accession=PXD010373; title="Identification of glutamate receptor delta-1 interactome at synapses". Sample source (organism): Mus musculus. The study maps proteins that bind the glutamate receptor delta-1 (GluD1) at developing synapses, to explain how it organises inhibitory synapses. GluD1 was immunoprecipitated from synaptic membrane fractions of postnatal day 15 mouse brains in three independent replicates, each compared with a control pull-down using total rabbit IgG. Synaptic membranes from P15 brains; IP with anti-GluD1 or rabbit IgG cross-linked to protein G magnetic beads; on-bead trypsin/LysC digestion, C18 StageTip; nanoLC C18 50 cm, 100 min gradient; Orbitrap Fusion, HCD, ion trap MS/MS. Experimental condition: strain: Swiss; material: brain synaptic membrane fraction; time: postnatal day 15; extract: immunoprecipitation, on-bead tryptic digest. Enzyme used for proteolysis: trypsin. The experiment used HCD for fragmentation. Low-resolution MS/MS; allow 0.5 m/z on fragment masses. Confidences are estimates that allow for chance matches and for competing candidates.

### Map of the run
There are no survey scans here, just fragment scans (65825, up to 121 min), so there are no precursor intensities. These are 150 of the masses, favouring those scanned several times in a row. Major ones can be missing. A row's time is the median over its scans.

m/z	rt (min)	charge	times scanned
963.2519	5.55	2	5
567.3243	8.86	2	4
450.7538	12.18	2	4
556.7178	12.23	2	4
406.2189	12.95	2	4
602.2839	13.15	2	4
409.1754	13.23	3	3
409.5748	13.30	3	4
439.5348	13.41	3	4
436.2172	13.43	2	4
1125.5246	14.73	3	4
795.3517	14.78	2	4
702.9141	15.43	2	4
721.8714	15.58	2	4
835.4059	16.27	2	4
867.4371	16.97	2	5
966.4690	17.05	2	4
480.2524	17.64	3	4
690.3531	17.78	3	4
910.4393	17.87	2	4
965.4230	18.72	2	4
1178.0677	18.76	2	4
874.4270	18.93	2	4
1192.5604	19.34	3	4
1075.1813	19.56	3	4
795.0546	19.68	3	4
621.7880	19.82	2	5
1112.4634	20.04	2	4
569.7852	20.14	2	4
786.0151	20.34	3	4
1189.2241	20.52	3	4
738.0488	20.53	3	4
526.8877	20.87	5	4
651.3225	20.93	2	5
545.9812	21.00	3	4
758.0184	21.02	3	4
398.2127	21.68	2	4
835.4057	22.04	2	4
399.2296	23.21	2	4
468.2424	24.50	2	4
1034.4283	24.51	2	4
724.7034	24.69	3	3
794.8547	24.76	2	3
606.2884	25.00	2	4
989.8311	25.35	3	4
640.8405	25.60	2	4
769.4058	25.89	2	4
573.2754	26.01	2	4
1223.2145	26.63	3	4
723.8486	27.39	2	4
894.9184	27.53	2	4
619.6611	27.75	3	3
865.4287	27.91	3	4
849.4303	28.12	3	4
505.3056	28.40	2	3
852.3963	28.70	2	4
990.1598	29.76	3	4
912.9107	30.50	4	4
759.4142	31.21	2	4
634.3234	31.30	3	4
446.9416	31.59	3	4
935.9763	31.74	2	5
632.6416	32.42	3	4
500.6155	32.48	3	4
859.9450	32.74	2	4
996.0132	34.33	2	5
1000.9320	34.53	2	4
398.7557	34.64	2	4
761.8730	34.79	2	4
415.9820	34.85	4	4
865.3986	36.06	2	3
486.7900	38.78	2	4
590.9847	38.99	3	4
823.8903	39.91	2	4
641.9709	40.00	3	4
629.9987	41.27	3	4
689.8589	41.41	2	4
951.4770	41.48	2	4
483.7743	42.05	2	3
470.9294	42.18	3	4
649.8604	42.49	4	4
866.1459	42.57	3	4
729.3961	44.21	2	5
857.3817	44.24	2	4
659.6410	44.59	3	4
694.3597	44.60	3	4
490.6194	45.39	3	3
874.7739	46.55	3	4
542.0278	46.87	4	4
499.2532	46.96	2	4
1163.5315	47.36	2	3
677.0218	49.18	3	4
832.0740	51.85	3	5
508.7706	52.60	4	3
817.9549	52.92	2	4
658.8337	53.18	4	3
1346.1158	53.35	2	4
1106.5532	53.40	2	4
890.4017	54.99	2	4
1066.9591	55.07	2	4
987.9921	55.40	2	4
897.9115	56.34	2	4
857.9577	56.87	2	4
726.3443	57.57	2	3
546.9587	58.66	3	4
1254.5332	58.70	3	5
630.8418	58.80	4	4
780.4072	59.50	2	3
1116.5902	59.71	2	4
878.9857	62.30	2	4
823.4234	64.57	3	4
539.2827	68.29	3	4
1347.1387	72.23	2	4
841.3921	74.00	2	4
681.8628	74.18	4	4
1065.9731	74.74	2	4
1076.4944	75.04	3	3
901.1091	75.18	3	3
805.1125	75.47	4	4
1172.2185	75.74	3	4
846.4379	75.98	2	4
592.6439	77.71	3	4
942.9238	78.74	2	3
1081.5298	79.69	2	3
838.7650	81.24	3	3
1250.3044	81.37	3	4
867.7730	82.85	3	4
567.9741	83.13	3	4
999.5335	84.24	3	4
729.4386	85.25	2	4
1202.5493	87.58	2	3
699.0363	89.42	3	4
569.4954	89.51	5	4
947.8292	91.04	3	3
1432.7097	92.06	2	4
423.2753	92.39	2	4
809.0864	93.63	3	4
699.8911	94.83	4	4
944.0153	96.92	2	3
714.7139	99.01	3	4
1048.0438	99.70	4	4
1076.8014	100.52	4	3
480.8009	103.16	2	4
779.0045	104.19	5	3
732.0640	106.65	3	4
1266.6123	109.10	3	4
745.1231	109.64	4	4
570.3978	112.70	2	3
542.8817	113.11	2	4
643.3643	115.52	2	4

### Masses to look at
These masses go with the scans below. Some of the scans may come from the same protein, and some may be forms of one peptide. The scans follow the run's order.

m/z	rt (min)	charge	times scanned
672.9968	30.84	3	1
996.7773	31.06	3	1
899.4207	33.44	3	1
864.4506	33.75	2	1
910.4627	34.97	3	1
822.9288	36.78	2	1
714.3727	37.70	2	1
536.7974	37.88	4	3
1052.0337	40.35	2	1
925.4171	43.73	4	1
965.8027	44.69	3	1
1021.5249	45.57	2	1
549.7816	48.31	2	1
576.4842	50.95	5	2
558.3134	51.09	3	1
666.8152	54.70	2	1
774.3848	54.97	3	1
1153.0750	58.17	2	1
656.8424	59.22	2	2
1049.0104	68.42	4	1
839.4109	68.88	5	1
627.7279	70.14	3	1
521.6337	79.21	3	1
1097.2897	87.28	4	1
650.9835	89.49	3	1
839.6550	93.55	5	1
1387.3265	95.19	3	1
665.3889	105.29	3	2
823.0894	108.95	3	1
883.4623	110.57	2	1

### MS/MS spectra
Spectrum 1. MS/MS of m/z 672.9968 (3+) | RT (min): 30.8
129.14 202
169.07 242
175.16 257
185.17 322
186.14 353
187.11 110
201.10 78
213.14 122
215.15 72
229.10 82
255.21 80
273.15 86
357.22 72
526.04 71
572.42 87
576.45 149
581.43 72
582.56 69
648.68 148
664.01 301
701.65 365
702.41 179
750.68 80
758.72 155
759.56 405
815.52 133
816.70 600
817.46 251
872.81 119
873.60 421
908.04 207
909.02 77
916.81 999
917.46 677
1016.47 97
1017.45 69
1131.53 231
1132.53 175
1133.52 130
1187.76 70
Peptide call: QGSNPHESDPLPGSAALSPR
Match probability: 98%
Interpreted peaks:
mz,ion
916.81,y18++
701.65,y7
186.14,b2
175.16,y1
169.07,b2-NH3
758.72,y8 or y15-H2O++
273.15,b3
255.21,b3-H2O or y2-NH3
750.68,b7

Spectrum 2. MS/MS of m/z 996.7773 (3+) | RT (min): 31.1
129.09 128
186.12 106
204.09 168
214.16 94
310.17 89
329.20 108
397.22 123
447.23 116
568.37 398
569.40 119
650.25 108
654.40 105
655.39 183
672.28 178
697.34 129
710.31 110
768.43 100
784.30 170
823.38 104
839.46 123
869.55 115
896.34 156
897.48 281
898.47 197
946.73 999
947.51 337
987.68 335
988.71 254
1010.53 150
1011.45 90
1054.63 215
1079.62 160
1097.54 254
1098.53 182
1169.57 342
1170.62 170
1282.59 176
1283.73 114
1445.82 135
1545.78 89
Peptide call: HEATSEEILSPPSDSGGPDGSVTSSEGSSGK
Match probability: 90%
Interpreted peaks:
mz,ion
946.73,y21++
1169.57,b24++
897.48,b8
1097.54,b10
898.47,b8 isotope
655.39,b6
1098.53,b10 isotope
784.30,b7
204.09,y2
1079.62,b10-H2O
896.34,b18++
1010.53,b9
129.09,y1-H2O
839.46,y9
869.55,a8
186.12,y2-H2O
1011.45,b9 isotope
310.17,a3

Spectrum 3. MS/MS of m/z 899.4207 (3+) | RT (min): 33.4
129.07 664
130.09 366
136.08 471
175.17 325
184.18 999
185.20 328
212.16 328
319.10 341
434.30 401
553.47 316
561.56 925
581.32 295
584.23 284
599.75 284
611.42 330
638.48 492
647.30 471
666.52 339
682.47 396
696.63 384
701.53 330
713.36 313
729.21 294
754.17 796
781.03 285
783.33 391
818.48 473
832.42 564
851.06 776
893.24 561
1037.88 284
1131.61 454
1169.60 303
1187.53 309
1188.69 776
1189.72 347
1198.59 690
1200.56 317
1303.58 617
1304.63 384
Peptide call: not identified

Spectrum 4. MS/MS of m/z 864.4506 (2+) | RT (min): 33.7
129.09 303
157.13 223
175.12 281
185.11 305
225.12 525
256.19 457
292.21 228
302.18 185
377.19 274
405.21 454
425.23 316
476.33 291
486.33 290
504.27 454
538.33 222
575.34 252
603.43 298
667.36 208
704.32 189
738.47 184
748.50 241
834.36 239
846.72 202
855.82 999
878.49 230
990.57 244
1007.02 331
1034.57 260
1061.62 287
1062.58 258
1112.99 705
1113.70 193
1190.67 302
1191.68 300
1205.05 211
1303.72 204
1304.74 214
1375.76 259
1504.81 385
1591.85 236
Peptide call: HSEALEALETSIKGSR
Match probability: 90%
Interpreted peaks:
mz,ion
855.82,precursor-H2O++
225.12,b2
425.23,b4
1190.67,y11
1061.62,y10
175.12,y1
990.57,y9
748.50,y7
157.13,y1-H2O
538.33,b5
667.36,b6
1303.72,y12
302.18,y3-NH3
738.47,b7

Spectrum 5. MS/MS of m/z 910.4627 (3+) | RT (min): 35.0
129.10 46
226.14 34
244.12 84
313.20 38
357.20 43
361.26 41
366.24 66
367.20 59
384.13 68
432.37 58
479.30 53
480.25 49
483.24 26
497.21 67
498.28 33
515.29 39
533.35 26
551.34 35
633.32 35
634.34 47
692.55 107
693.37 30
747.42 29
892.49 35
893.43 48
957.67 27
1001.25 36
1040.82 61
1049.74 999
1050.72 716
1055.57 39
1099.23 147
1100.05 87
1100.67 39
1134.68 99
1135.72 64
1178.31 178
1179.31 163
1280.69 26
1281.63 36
Peptide call: SSSISAVPSSQSLDSVQPEQSRPVTR
Match probability: 90%
Interpreted peaks:
mz,ion
1049.74,y19++
1178.31,y22++ or b23++
1099.23,y20++
692.55,y12++
1134.68,y21++
244.12,b3-H2O
515.29,b6-H2O
1001.25,y18++
957.67,y17++
533.35,b6

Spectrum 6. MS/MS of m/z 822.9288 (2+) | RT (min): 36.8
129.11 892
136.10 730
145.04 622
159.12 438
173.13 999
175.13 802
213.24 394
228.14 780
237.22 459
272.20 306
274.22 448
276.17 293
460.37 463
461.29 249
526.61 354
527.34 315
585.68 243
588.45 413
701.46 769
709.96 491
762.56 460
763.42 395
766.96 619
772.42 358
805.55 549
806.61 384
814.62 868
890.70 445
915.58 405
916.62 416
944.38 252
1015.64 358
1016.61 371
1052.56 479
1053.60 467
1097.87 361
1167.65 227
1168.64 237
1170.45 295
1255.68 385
Peptide call: LNYSDHDVIKWVR
Match probability: 99%
Interpreted peaks:
mz,ion
175.13,y1
228.14,b2
701.46,y5
136.10,imm. Y
1052.56,y8
460.37,y3
274.22,y2
159.12,imm. W
588.45,y4
915.58,y7
944.38,b8
1168.64,b10-NH3
1167.65,y9

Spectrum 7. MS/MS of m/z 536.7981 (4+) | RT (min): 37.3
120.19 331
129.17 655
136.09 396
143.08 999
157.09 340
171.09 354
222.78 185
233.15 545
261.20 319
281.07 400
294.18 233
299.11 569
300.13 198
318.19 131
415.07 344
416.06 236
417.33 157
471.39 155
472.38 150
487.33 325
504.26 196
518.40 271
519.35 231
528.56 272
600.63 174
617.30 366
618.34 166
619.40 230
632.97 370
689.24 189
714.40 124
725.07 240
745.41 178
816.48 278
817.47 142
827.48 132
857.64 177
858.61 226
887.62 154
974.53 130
Peptide call: AVFLAAQKEADLAAQAEAAKK
Match probability: 90%
Interpreted peaks:
mz,ion
143.08,a2
129.17,y1-H2O
617.30,y6
171.09,b2
120.19,imm. F
816.48,y8
745.41,y7
857.64,y17++
618.34,y6 isotope
417.33,y4
887.62,y9
817.47,y8 isotope
318.19,b3

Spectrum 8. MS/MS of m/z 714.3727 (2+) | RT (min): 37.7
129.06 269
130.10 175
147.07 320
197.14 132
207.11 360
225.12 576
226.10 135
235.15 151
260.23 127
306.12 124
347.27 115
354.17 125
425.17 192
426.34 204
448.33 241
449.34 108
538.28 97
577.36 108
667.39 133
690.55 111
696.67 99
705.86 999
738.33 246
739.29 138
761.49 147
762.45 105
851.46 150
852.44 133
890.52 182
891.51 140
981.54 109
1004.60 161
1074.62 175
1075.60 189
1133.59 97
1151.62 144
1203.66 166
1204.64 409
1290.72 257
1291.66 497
Relative to scan 4, this peptide measures about 300.16 Da lighter. Shared peaks include that scan's b2, b4, b5, b6 and b7. Shifted by that mass: that scan's y7 to 448.33 (y4 here), y9 to 690.55 (y6 here), y10 to 761.49 (y7 here), y11 to 890.52 (y8 here).
Peptide call: HSEALEALETSIK
Match probability: 99%
Interpreted peaks:
mz,ion
705.86,precursor-H2O++
225.12,b2
207.11,b2-H2O
147.07,y1
129.06,y1-H2O
1290.72,y12
738.33,b7
448.33,y4
426.34,b8++
425.17,b4
890.52,y8
1074.62,y10
1203.66,y11
851.46,b8
761.49,y7
739.29,b7 isotope
667.39,b6
197.14,a2
260.23,y2
354.17,b3
347.27,y3
690.55,y6
577.36,y5
538.28,b5

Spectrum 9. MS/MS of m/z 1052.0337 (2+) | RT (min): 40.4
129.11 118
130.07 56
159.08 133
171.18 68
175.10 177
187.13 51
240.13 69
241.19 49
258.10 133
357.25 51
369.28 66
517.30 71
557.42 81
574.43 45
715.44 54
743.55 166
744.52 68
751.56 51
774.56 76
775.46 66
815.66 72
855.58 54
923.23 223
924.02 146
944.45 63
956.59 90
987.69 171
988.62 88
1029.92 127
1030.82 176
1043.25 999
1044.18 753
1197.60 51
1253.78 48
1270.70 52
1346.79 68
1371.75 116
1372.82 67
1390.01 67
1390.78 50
Peptide call: EEQSQITSQVTGQIGWRR
Match probability: 90%
Interpreted peaks:
mz,ion
1043.25,precursor-H2O++
923.23,y16++
175.10,y1
987.69,y17++
159.08,imm. W
1371.75,y12-NH3
557.42,y4-NH3
517.30,y3
1372.82,y12-NH3 isotope
369.28,b3-H2O
855.58,y7-NH3
715.44,b6
751.56,y13++

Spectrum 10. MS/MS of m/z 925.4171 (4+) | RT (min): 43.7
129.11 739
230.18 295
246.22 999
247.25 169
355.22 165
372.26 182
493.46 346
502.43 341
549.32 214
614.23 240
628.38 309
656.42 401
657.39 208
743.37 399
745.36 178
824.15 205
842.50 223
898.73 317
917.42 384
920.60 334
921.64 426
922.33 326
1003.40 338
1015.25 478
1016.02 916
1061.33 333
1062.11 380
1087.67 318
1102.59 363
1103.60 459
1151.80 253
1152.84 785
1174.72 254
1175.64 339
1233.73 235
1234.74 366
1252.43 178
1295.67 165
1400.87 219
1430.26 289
Peptide call: FLEEHPGGEEVLREQAGGDATENFEDVGHSTDAR
Match probability: 90%
Interpreted peaks:
mz,ion
246.22,y2
1015.25,y29+++
1103.60,y21++
656.42,b5
743.37,y7
1175.64,b33+++
1233.73,y11 or b23++
842.50,y8
549.32,y5
657.39,b5 isotope
372.26,b3-H2O or y7++

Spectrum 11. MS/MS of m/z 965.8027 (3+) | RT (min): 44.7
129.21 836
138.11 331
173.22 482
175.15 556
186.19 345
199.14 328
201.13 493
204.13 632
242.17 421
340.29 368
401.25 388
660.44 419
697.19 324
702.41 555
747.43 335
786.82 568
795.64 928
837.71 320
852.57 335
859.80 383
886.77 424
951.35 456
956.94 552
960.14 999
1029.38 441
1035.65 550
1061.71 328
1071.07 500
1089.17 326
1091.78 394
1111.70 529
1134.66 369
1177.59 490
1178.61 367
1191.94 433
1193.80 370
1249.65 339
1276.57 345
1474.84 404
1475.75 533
Peptide call: IM(+15.99)EFHHSHVGQTPAESDFQLLEVAR at M+1
Match probability: 50%
Competing matches: something else (confidence 50%)
Interpreted peaks:
mz,ion
175.15,y1
1035.65,b8
1177.59,y10
173.22,y3++
660.44,b11++
1474.84,y13
859.80,b15++
1134.66,b9
1178.61,y10 isotope
852.57,y15++

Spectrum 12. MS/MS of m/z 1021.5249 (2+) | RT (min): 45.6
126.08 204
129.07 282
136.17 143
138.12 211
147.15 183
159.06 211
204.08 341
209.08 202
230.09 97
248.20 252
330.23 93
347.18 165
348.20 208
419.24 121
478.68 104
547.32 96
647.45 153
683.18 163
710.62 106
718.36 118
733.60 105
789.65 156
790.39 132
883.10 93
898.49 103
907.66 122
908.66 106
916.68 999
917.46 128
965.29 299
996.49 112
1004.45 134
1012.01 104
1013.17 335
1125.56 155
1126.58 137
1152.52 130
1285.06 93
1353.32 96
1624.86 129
Peptide call: LPHAGEAQLSGTMAMTVVTK
Match probability: 99%
Interpreted peaks:
mz,ion
916.68,y18++
965.29,y19++
129.07,y1-H2O
248.20,y2
348.20,b3
147.15,y1
347.18,y3
1125.56,y11
647.45,b13++
1126.58,y11 isotope
1004.45,b10
917.46,b9
907.66,y18-H2O++
419.24,b4
230.09,y2-H2O
547.32,y5
330.23,b3-H2O or y3-NH3

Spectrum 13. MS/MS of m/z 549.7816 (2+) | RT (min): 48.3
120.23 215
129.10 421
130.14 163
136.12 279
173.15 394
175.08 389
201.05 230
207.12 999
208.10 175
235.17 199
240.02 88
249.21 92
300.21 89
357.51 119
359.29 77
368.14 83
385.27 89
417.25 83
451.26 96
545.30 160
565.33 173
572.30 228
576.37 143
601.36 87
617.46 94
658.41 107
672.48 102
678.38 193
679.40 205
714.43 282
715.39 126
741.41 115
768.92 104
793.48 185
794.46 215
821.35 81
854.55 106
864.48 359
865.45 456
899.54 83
Peptide call: SFADINLYR
Match probability: 95%
Interpreted peaks:
mz,ion
207.12,a2
175.08,y1
864.48,y7
136.12,imm. Y
120.23,imm. F
235.17,b2
678.38,y5
793.48,y6
565.33,y4
451.26,y3

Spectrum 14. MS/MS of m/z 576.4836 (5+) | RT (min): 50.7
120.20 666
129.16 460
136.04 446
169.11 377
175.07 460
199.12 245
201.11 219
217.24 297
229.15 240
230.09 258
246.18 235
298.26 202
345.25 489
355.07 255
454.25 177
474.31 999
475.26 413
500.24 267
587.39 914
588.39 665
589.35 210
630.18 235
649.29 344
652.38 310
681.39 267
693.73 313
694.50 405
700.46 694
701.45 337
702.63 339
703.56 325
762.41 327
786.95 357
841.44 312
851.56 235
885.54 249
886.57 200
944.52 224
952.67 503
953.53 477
Peptide call: IMEFHHSHVGQTPAESDFQLLEVAR
Match probability: 99%
Interpreted peaks:
mz,ion
474.31,y4
587.39,y5
700.46,y6
120.20,imm. F
952.67,b17++
345.25,y3
175.07,y1
475.26,y4 isotope
786.95,b14++ or y21+++
701.45,y6 isotope
652.38,b11++
217.24,a2
229.15,y2-NH3
246.18,y2
851.56,b15++

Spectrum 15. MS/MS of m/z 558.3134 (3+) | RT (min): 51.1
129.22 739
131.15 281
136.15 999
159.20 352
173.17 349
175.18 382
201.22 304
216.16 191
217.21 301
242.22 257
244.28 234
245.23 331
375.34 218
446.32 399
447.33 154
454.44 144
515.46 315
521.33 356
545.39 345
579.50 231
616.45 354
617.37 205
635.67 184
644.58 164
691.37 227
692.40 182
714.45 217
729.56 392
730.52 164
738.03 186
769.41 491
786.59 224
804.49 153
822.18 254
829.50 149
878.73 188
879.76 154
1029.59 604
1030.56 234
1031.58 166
Peptide call: SAMLLKPQLGLGAMSR
Match probability: 99%
Interpreted peaks:
mz,ion
1029.59,y10
446.32,y4-H2O
175.18,y1
521.33,y5
616.45,a6 or y6-H2O
159.20,b2
515.46,y10++
131.15,a2
1030.56,y10 isotope
244.28,y2-H2O
579.50,y11++
691.37,y7
375.34,a4 or y3-H2O
447.33,y4-H2O isotope
804.49,y8

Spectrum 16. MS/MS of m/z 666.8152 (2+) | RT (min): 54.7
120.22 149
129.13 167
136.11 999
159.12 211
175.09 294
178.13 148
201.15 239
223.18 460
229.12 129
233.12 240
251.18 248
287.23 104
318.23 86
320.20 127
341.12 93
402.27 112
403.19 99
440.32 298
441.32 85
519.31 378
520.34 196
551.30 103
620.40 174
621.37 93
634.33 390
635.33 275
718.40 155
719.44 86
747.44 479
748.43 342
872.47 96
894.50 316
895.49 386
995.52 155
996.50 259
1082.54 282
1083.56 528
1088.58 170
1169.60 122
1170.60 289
Peptide call: YSSTFLDSAWR
Match probability: 99%
Interpreted peaks:
mz,ion
747.44,y6
223.18,a2
634.33,y5
519.31,y4
894.50,y7
175.09,y1
1082.54,y9
251.18,b2
233.12,b2-H2O
159.12,imm. W
995.52,y8
120.22,imm. F
320.20,b3-H2O
1169.60,y10

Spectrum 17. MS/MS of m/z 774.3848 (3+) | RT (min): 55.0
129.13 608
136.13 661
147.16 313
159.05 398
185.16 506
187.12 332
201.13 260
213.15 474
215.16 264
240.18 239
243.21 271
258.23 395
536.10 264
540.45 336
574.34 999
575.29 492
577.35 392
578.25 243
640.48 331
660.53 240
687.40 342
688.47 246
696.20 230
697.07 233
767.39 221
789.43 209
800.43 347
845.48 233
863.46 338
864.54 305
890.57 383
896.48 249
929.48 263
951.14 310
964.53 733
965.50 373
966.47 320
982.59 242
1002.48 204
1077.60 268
Peptide call: M(+15.99)AGMKESQISAEIELLPTNDK
Match probability: 50%
Competing matches: MAGM(+15.99)KESQISAEIELLPTNDK (confidence 40%)
Interpreted peaks for the leading candidate:
mz,ion
574.34,y5
964.53,b18-H2O++ or a9
129.13,y1-H2O
575.29,y5 isotope
800.43,y7
687.40,y6
540.45,b10++
640.48,b12++
147.16,y1
929.48,y8
201.13,b2-H2O
697.07,b13++

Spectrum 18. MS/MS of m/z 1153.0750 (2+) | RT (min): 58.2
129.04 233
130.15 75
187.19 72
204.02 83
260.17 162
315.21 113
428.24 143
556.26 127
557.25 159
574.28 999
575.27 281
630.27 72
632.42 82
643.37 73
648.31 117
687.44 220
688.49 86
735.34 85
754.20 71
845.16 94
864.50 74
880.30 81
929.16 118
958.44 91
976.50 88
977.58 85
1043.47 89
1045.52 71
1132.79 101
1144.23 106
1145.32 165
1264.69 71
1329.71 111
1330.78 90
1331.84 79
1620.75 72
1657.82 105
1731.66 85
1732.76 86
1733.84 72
Peptide call: MAGMKESQISAEIELLPTNDK
Match probability: 90%
Interpreted peaks:
mz,ion
574.28,y5
575.27,y5 isotope
129.04,y1-H2O
687.44,y6
260.17,b3
557.25,y5-NH3
556.26,y5-H2O
648.31,b6
1329.71,y12
1144.23,precursor-H2O++
1657.82,y15
958.44,b9-H2O
1330.78,y12 isotope
976.50,b9
688.49,y6 isotope
735.34,b7
632.42,b12++
630.27,b6-H2O
1045.52,b10-H2O

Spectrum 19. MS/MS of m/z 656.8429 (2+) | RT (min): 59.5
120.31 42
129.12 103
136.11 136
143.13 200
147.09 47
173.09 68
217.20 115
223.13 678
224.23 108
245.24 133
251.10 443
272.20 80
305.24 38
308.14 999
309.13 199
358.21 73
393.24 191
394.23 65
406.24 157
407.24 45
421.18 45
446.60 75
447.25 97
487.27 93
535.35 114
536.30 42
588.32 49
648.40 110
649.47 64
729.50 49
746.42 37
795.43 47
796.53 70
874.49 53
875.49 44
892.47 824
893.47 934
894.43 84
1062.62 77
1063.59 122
Peptide call: SYGIPFIETSAK
Match probability: 99%
Interpreted peaks:
mz,ion
308.14,b3
892.47,y8
223.13,a2
251.10,b2
393.24,a4
406.24,y4
136.11,imm. Y
535.35,y5
648.40,y6
129.12,y1-H2O
1062.62,y10
874.49,y8-H2O
147.09,y1
795.43,y7
421.18,b4
407.24,y4 isotope
536.30,y5 isotope
305.24,y3

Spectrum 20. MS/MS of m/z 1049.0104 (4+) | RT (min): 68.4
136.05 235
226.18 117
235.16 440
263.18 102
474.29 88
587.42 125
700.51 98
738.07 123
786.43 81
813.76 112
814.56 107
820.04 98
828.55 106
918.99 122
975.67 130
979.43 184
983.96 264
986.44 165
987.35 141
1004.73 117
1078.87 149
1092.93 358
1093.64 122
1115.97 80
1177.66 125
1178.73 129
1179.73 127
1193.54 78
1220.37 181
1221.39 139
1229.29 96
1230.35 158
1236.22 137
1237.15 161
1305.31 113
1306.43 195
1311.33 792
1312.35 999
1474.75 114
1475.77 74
Relative to scan 14, the neutral mass is about 1314.63 Da heavier. The peaks in common include that scan's y4, y5 and y6.
Peptide call: YVPQQDALEDRIMEFHHSHVGQTPAESDFQLLEVAR
Match probability: 90%
Interpreted peaks:
mz,ion
1311.33,y34+++
235.16,a2
136.05,imm. Y
1236.22,y32+++
975.67,y8
1177.66,y10
587.42,y5
738.07,y13++
1093.64,y28+++
1474.75,y13
828.55,y7
263.18,b2
700.51,y6
474.29,y4
1193.54,y31+++
1475.77,y13 isotope

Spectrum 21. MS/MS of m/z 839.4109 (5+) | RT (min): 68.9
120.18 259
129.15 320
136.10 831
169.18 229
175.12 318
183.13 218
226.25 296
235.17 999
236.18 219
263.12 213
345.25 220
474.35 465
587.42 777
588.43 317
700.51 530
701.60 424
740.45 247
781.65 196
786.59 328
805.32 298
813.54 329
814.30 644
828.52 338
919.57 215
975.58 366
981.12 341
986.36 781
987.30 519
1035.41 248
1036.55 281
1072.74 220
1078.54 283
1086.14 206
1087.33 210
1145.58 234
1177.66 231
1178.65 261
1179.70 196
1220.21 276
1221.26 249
Same neutral mass as scan 20, at another charge and at about the same time. Recurring here: that scan's b2, y4, y5, y6, y7, y8 and y10.
Peptide call: YVPQQDALEDRIMEFHHSHVGQTPAESDFQLLEVAR
Match probability: 90%
Interpreted peaks:
mz,ion
235.17,a2
136.10,imm. Y
587.42,y5
700.51,y6
474.35,y4
975.58,y8
828.52,y7
175.12,y1
588.43,y5 isotope
120.18,imm. F
1035.41,b27+++
1177.66,y10
345.25,y3
263.12,b2

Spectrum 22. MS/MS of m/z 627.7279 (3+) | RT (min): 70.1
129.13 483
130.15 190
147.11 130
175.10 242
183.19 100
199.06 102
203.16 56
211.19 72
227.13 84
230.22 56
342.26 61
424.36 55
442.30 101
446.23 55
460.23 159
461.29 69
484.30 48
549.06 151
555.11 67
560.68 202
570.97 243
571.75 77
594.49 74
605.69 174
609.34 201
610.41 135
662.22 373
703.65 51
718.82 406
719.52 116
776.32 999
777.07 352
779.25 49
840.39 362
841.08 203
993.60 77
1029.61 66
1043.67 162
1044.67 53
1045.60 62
Peptide call: TTKDIILPFRVIPLVR
Match probability: 99%
Interpreted peaks:
mz,ion
776.32,y13++
718.82,y12++
662.22,y11++
840.39,y14++
175.10,y1
560.68,y14+++
605.69,y10++
549.06,y9++
1029.61,b9
203.16,b2
446.23,b4
484.30,y4

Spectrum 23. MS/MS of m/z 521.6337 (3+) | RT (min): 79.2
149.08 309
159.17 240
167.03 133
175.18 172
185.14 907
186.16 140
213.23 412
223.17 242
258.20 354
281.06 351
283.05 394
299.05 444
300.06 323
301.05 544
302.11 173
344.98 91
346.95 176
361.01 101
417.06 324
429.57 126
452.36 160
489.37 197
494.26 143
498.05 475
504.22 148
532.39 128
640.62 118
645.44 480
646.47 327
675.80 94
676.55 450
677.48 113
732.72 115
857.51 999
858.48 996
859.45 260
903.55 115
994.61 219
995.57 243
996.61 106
Peptide call: VLAWVHPDLPLFR
Match probability: 99%
Interpreted peaks:
mz,ion
857.51,y7
185.14,a2
645.44,y5
498.05,y8++
213.23,b2
159.17,imm. W
994.61,y8
175.18,y1
452.36,b4-H2O
532.39,y4
429.57,y7++
640.62,y10++
732.72,y12++
675.80,y11++
344.98,b6-H2O++

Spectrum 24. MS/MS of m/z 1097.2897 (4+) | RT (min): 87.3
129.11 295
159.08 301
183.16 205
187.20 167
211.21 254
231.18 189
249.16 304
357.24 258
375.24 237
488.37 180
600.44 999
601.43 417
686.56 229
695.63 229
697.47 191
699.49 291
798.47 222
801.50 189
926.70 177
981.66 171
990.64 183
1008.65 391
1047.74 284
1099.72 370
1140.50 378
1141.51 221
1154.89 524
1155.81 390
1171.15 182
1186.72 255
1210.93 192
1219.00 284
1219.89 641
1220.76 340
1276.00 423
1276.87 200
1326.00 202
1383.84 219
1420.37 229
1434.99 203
Peptide call: STWIKNQDDSLTETDTLEITDQDMFGDVSTSLVVPEKVK at M+1
Match probability: 85%
Competing matches: something else (confidence 15%)
Interpreted peaks:
mz,ion
600.44,y5
1154.89,y21++
1276.00,y23++
601.43,y5 isotope
1099.72,y10
159.08,imm. W
129.11,y1-H2O
699.49,y6
1047.74,y19++
357.24,b3-H2O or y3-NH3
1186.72,y11
375.24,b3
686.56,b12-H2O++
695.63,b12++
798.47,y7
1383.84,y25++ or y13-NH3
1326.00,b23++ or y24++
488.37,b4
981.66,y9-NH3

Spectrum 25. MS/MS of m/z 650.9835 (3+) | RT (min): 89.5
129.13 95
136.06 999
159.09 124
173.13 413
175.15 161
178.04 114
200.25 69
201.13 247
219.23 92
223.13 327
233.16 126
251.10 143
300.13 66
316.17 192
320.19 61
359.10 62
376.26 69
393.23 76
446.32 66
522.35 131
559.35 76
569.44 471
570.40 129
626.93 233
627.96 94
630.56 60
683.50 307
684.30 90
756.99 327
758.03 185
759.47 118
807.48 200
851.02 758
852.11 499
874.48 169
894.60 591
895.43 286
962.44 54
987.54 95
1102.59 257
Peptide call: YSSTFLDSAWRDLFSR
Match probability: 99%
Interpreted peaks:
mz,ion
136.06,imm. Y
851.02,y14++
894.60,y15++
569.44,y9++
223.13,a2
756.99,y12++
683.50,y11++
626.93,y10++
807.48,y13++
175.15,y1
251.10,b2
522.35,y4
233.16,b2-H2O
159.09,imm. W
320.19,b3-H2O
962.44,y7-NH3

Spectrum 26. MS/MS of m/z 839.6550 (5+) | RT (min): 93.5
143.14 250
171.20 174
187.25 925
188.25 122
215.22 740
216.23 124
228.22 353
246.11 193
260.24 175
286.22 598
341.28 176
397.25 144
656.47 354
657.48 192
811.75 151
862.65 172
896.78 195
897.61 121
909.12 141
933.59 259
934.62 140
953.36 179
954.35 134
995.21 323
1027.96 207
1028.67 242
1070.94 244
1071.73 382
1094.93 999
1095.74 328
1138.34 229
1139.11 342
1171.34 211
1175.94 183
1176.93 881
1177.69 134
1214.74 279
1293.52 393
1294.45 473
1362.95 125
Peptide call: TLAVGLINMAEVMQHPNEGALVLGLHSNVKDVSVPVAEIK at M+1
Match probability: 65%
Competing matches: TLAVGLINMAEVMQHPNEGALVLGLHSN(+0.98)VKDVSVPVAEIK (confidence 10%); something else (confidence 25%)
Interpreted peaks for the leading candidate:
mz,ion
1094.93,y21++
187.25,a2
215.22,b2
286.22,b3
1293.52,y25++
656.47,y6
1070.94,y30+++
1138.34,y32+++
1027.96,y29+++
896.78,y17++
657.48,y6 isotope
953.36,y18++
260.24,y2
862.65,y25+++
811.75,y15++

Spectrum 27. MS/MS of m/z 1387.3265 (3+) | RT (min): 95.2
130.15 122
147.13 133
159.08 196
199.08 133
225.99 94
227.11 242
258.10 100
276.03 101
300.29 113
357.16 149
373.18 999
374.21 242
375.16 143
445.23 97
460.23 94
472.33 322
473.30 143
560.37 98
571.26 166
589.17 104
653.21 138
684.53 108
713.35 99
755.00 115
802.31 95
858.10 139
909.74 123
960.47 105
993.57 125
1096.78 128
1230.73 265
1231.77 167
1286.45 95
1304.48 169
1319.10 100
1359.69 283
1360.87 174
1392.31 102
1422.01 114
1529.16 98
Peptide call: STWIKNQDDSLTETDTLEITDQDMFGDVSTSLVVPEK at M+2
Match probability: 85%
Competing matches: something else (confidence 15%)
Interpreted peaks:
mz,ion
373.18,y3
472.33,y4
1359.69,y13-H2O
1230.73,y12
374.21,y3 isotope
159.08,imm. W
1360.87,y13-H2O isotope
1231.77,y12 isotope
571.26,y5
357.16,b3-H2O
147.13,y1
130.15,y1-NH3
755.00,y14++
684.53,y6
276.03,y2
258.10,y2-H2O
713.35,b6-NH3
460.23,a4

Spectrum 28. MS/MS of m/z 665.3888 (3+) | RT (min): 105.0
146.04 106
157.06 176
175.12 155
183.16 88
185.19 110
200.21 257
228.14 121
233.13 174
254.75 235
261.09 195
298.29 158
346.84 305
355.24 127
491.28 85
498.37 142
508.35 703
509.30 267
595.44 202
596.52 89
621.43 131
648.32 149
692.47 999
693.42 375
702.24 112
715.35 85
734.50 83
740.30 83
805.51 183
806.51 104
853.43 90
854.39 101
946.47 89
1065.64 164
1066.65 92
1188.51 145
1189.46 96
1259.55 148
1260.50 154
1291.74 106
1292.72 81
Peptide call: ALSQAMLLTPYLPPPLLR
Match probability: 90%
Interpreted peaks:
mz,ion
692.47,y6
693.42,y6 isotope
346.84,y6++
595.44,y5
805.51,y7
157.06,a2 or y1-H2O
1065.64,y9
298.29,y5++
175.12,y1
498.37,y4
185.19,b2
806.51,y7 isotope
854.39,b16++
1066.65,y9 isotope
596.52,y5 isotope
715.35,b7

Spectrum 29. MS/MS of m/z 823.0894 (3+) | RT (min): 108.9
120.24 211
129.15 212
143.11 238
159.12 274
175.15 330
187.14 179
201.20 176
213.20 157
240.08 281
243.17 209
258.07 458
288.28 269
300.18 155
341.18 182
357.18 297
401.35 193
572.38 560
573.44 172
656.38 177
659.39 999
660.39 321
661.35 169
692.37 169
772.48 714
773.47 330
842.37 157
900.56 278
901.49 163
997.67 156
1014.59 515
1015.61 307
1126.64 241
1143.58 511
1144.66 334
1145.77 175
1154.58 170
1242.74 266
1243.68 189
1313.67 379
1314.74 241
Peptide call: STSVSMVDFSIAVENQLSGNLLR
Match probability: 99%
Interpreted peaks:
mz,ion
659.39,y6
772.48,y7
572.38,y5
1014.59,y9
1143.58,y10
258.07,b3-H2O or y4++
1313.67,y12
1144.66,y10 isotope
175.15,y1
773.47,y7 isotope
660.39,y6 isotope
1015.61,y9 isotope
357.18,b4-H2O
900.56,y8
288.28,y2
1242.74,y11
1126.64,y10-NH3
1314.74,y12 isotope
120.24,imm. F
401.35,y3
1243.68,y11 isotope
201.20,y3++
573.44,y5 isotope
1154.58,b11
692.37,b7
901.49,y8 isotope
997.67,y9-NH3

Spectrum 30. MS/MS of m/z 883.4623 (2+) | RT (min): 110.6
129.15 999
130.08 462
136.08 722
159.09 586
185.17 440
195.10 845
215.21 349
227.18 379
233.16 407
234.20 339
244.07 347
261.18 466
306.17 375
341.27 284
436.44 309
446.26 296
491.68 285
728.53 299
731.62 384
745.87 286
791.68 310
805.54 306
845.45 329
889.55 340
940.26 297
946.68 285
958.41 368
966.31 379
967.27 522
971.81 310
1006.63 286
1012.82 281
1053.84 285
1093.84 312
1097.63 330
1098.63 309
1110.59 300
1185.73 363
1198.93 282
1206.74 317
Peptide call: not identified

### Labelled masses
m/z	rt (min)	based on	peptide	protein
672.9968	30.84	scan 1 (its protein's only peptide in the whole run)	QGSNPHESDPLPGSAALSPR	Dlx6 (rests on one peptide)
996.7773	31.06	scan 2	HEATSEEILSPPSDSGGPDGSVTSSEGSSGK	Mical3
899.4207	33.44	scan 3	unknown	-
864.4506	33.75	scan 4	HSEALEALETSIKGSR	Farp1
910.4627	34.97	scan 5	SSSISAVPSSQSLDSVQPEQSRPVTR	Mtus2
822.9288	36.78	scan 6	LNYSDHDVIKWVR	Ap2m1
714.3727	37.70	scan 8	HSEALEALETSIK	Farp1
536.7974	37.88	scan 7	AVFLAAQKEADLAAQAEAAKK	Mrpl11
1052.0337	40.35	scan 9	EEQSQITSQVTGQIGWRR	Ap2m1
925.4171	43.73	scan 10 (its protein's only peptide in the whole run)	FLEEHPGGEEVLREQAGGDATENFEDVGHSTDAR	Cyb5a (rests on one peptide)
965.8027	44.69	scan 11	IM(+15.99)EFHHSHVGQTPAESDFQLLEVAR at M+1 (only a guess)	Farp1, if the peptide is right
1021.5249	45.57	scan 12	LPHAGEAQLSGTMAMTVVTK	Pacs1
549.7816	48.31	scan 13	SFADINLYR	Nras
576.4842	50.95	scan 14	IMEFHHSHVGQTPAESDFQLLEVAR	Farp1
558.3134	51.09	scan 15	SAMLLKPQLGLGAMSR	Mtus2
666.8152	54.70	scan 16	YSSTFLDSAWR	Pacs1
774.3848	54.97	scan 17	M(+15.99)AGMKESQISAEIELLPTNDK (site uncertain)	Ap2m1
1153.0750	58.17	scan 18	MAGMKESQISAEIELLPTNDK	Ap2m1
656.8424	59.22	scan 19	SYGIPFIETSAK	Nras (or a close relative)
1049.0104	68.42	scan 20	YVPQQDALEDRIMEFHHSHVGQTPAESDFQLLEVAR	Farp1
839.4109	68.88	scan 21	YVPQQDALEDRIMEFHHSHVGQTPAESDFQLLEVAR	Farp1
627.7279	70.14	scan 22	TTKDIILPFRVIPLVR	Ap2m1
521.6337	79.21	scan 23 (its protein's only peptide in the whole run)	VLAWVHPDLPLFR	Fam124a (rests on one peptide)
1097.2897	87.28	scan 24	STWIKNQDDSLTETDTLEITDQDMFGDVSTSLVVPEKVK at M+1	Pacs1
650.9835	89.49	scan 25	YSSTFLDSAWRDLFSR	Pacs1
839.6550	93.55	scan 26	TLAVGLINMAEVMQHPNEGALVLGLHSNVKDVSVPVAEIK at M+1 (uncertain)	Pacs1, if the peptide is right
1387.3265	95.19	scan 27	STWIKNQDDSLTETDTLEITDQDMFGDVSTSLVVPEK at M+2	Pacs1
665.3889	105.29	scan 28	ALSQAMLLTPYLPPPLLR	Letmd1
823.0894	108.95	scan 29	STSVSMVDFSIAVENQLSGNLLR	Farp1
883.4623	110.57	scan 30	unknown	-

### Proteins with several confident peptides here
- Scans 4, 8, 14, 20, 21 and 29: 5 peptides of FERM, ARHGEF and pleckstrin domain-containing protein 1 (Farp1, F8VPU2). These scans cover residues 185-220, 647-662 and 922-944 of its 1048 residues. Scan 11 may belong here too.
- Scans 5 and 15: 2 peptides of Microtubule-associated tumor suppressor candidate 2 homolog (Mtus2, Q3UHD3). These scans cover residues 747-762 and 841-866 of its 1353 residues.
- Scans 6, 9, 17, 18 and 22: 4 peptides of AP-2 complex subunit mu (Ap2m1, P84091). These scans cover residues 146-163, 279-294, 358-378 and 411-423 of its 435 residues.
- Scans 12, 16, 24, 25 and 27: 5 peptides of Phosphofurin acidic cluster sorting protein 1 (Pacs1, Q8K212). These scans cover residues 440-478, 678-693 and 859-878 of its 961 residues. Scan 26 may belong here too.
- Scans 13 and 19: 2 peptides of GTPase NRas (Nras, P08556). These scans cover residues 89-97 and 136-147 of its 189 residues. 1 of the peptides could also come from a close relative.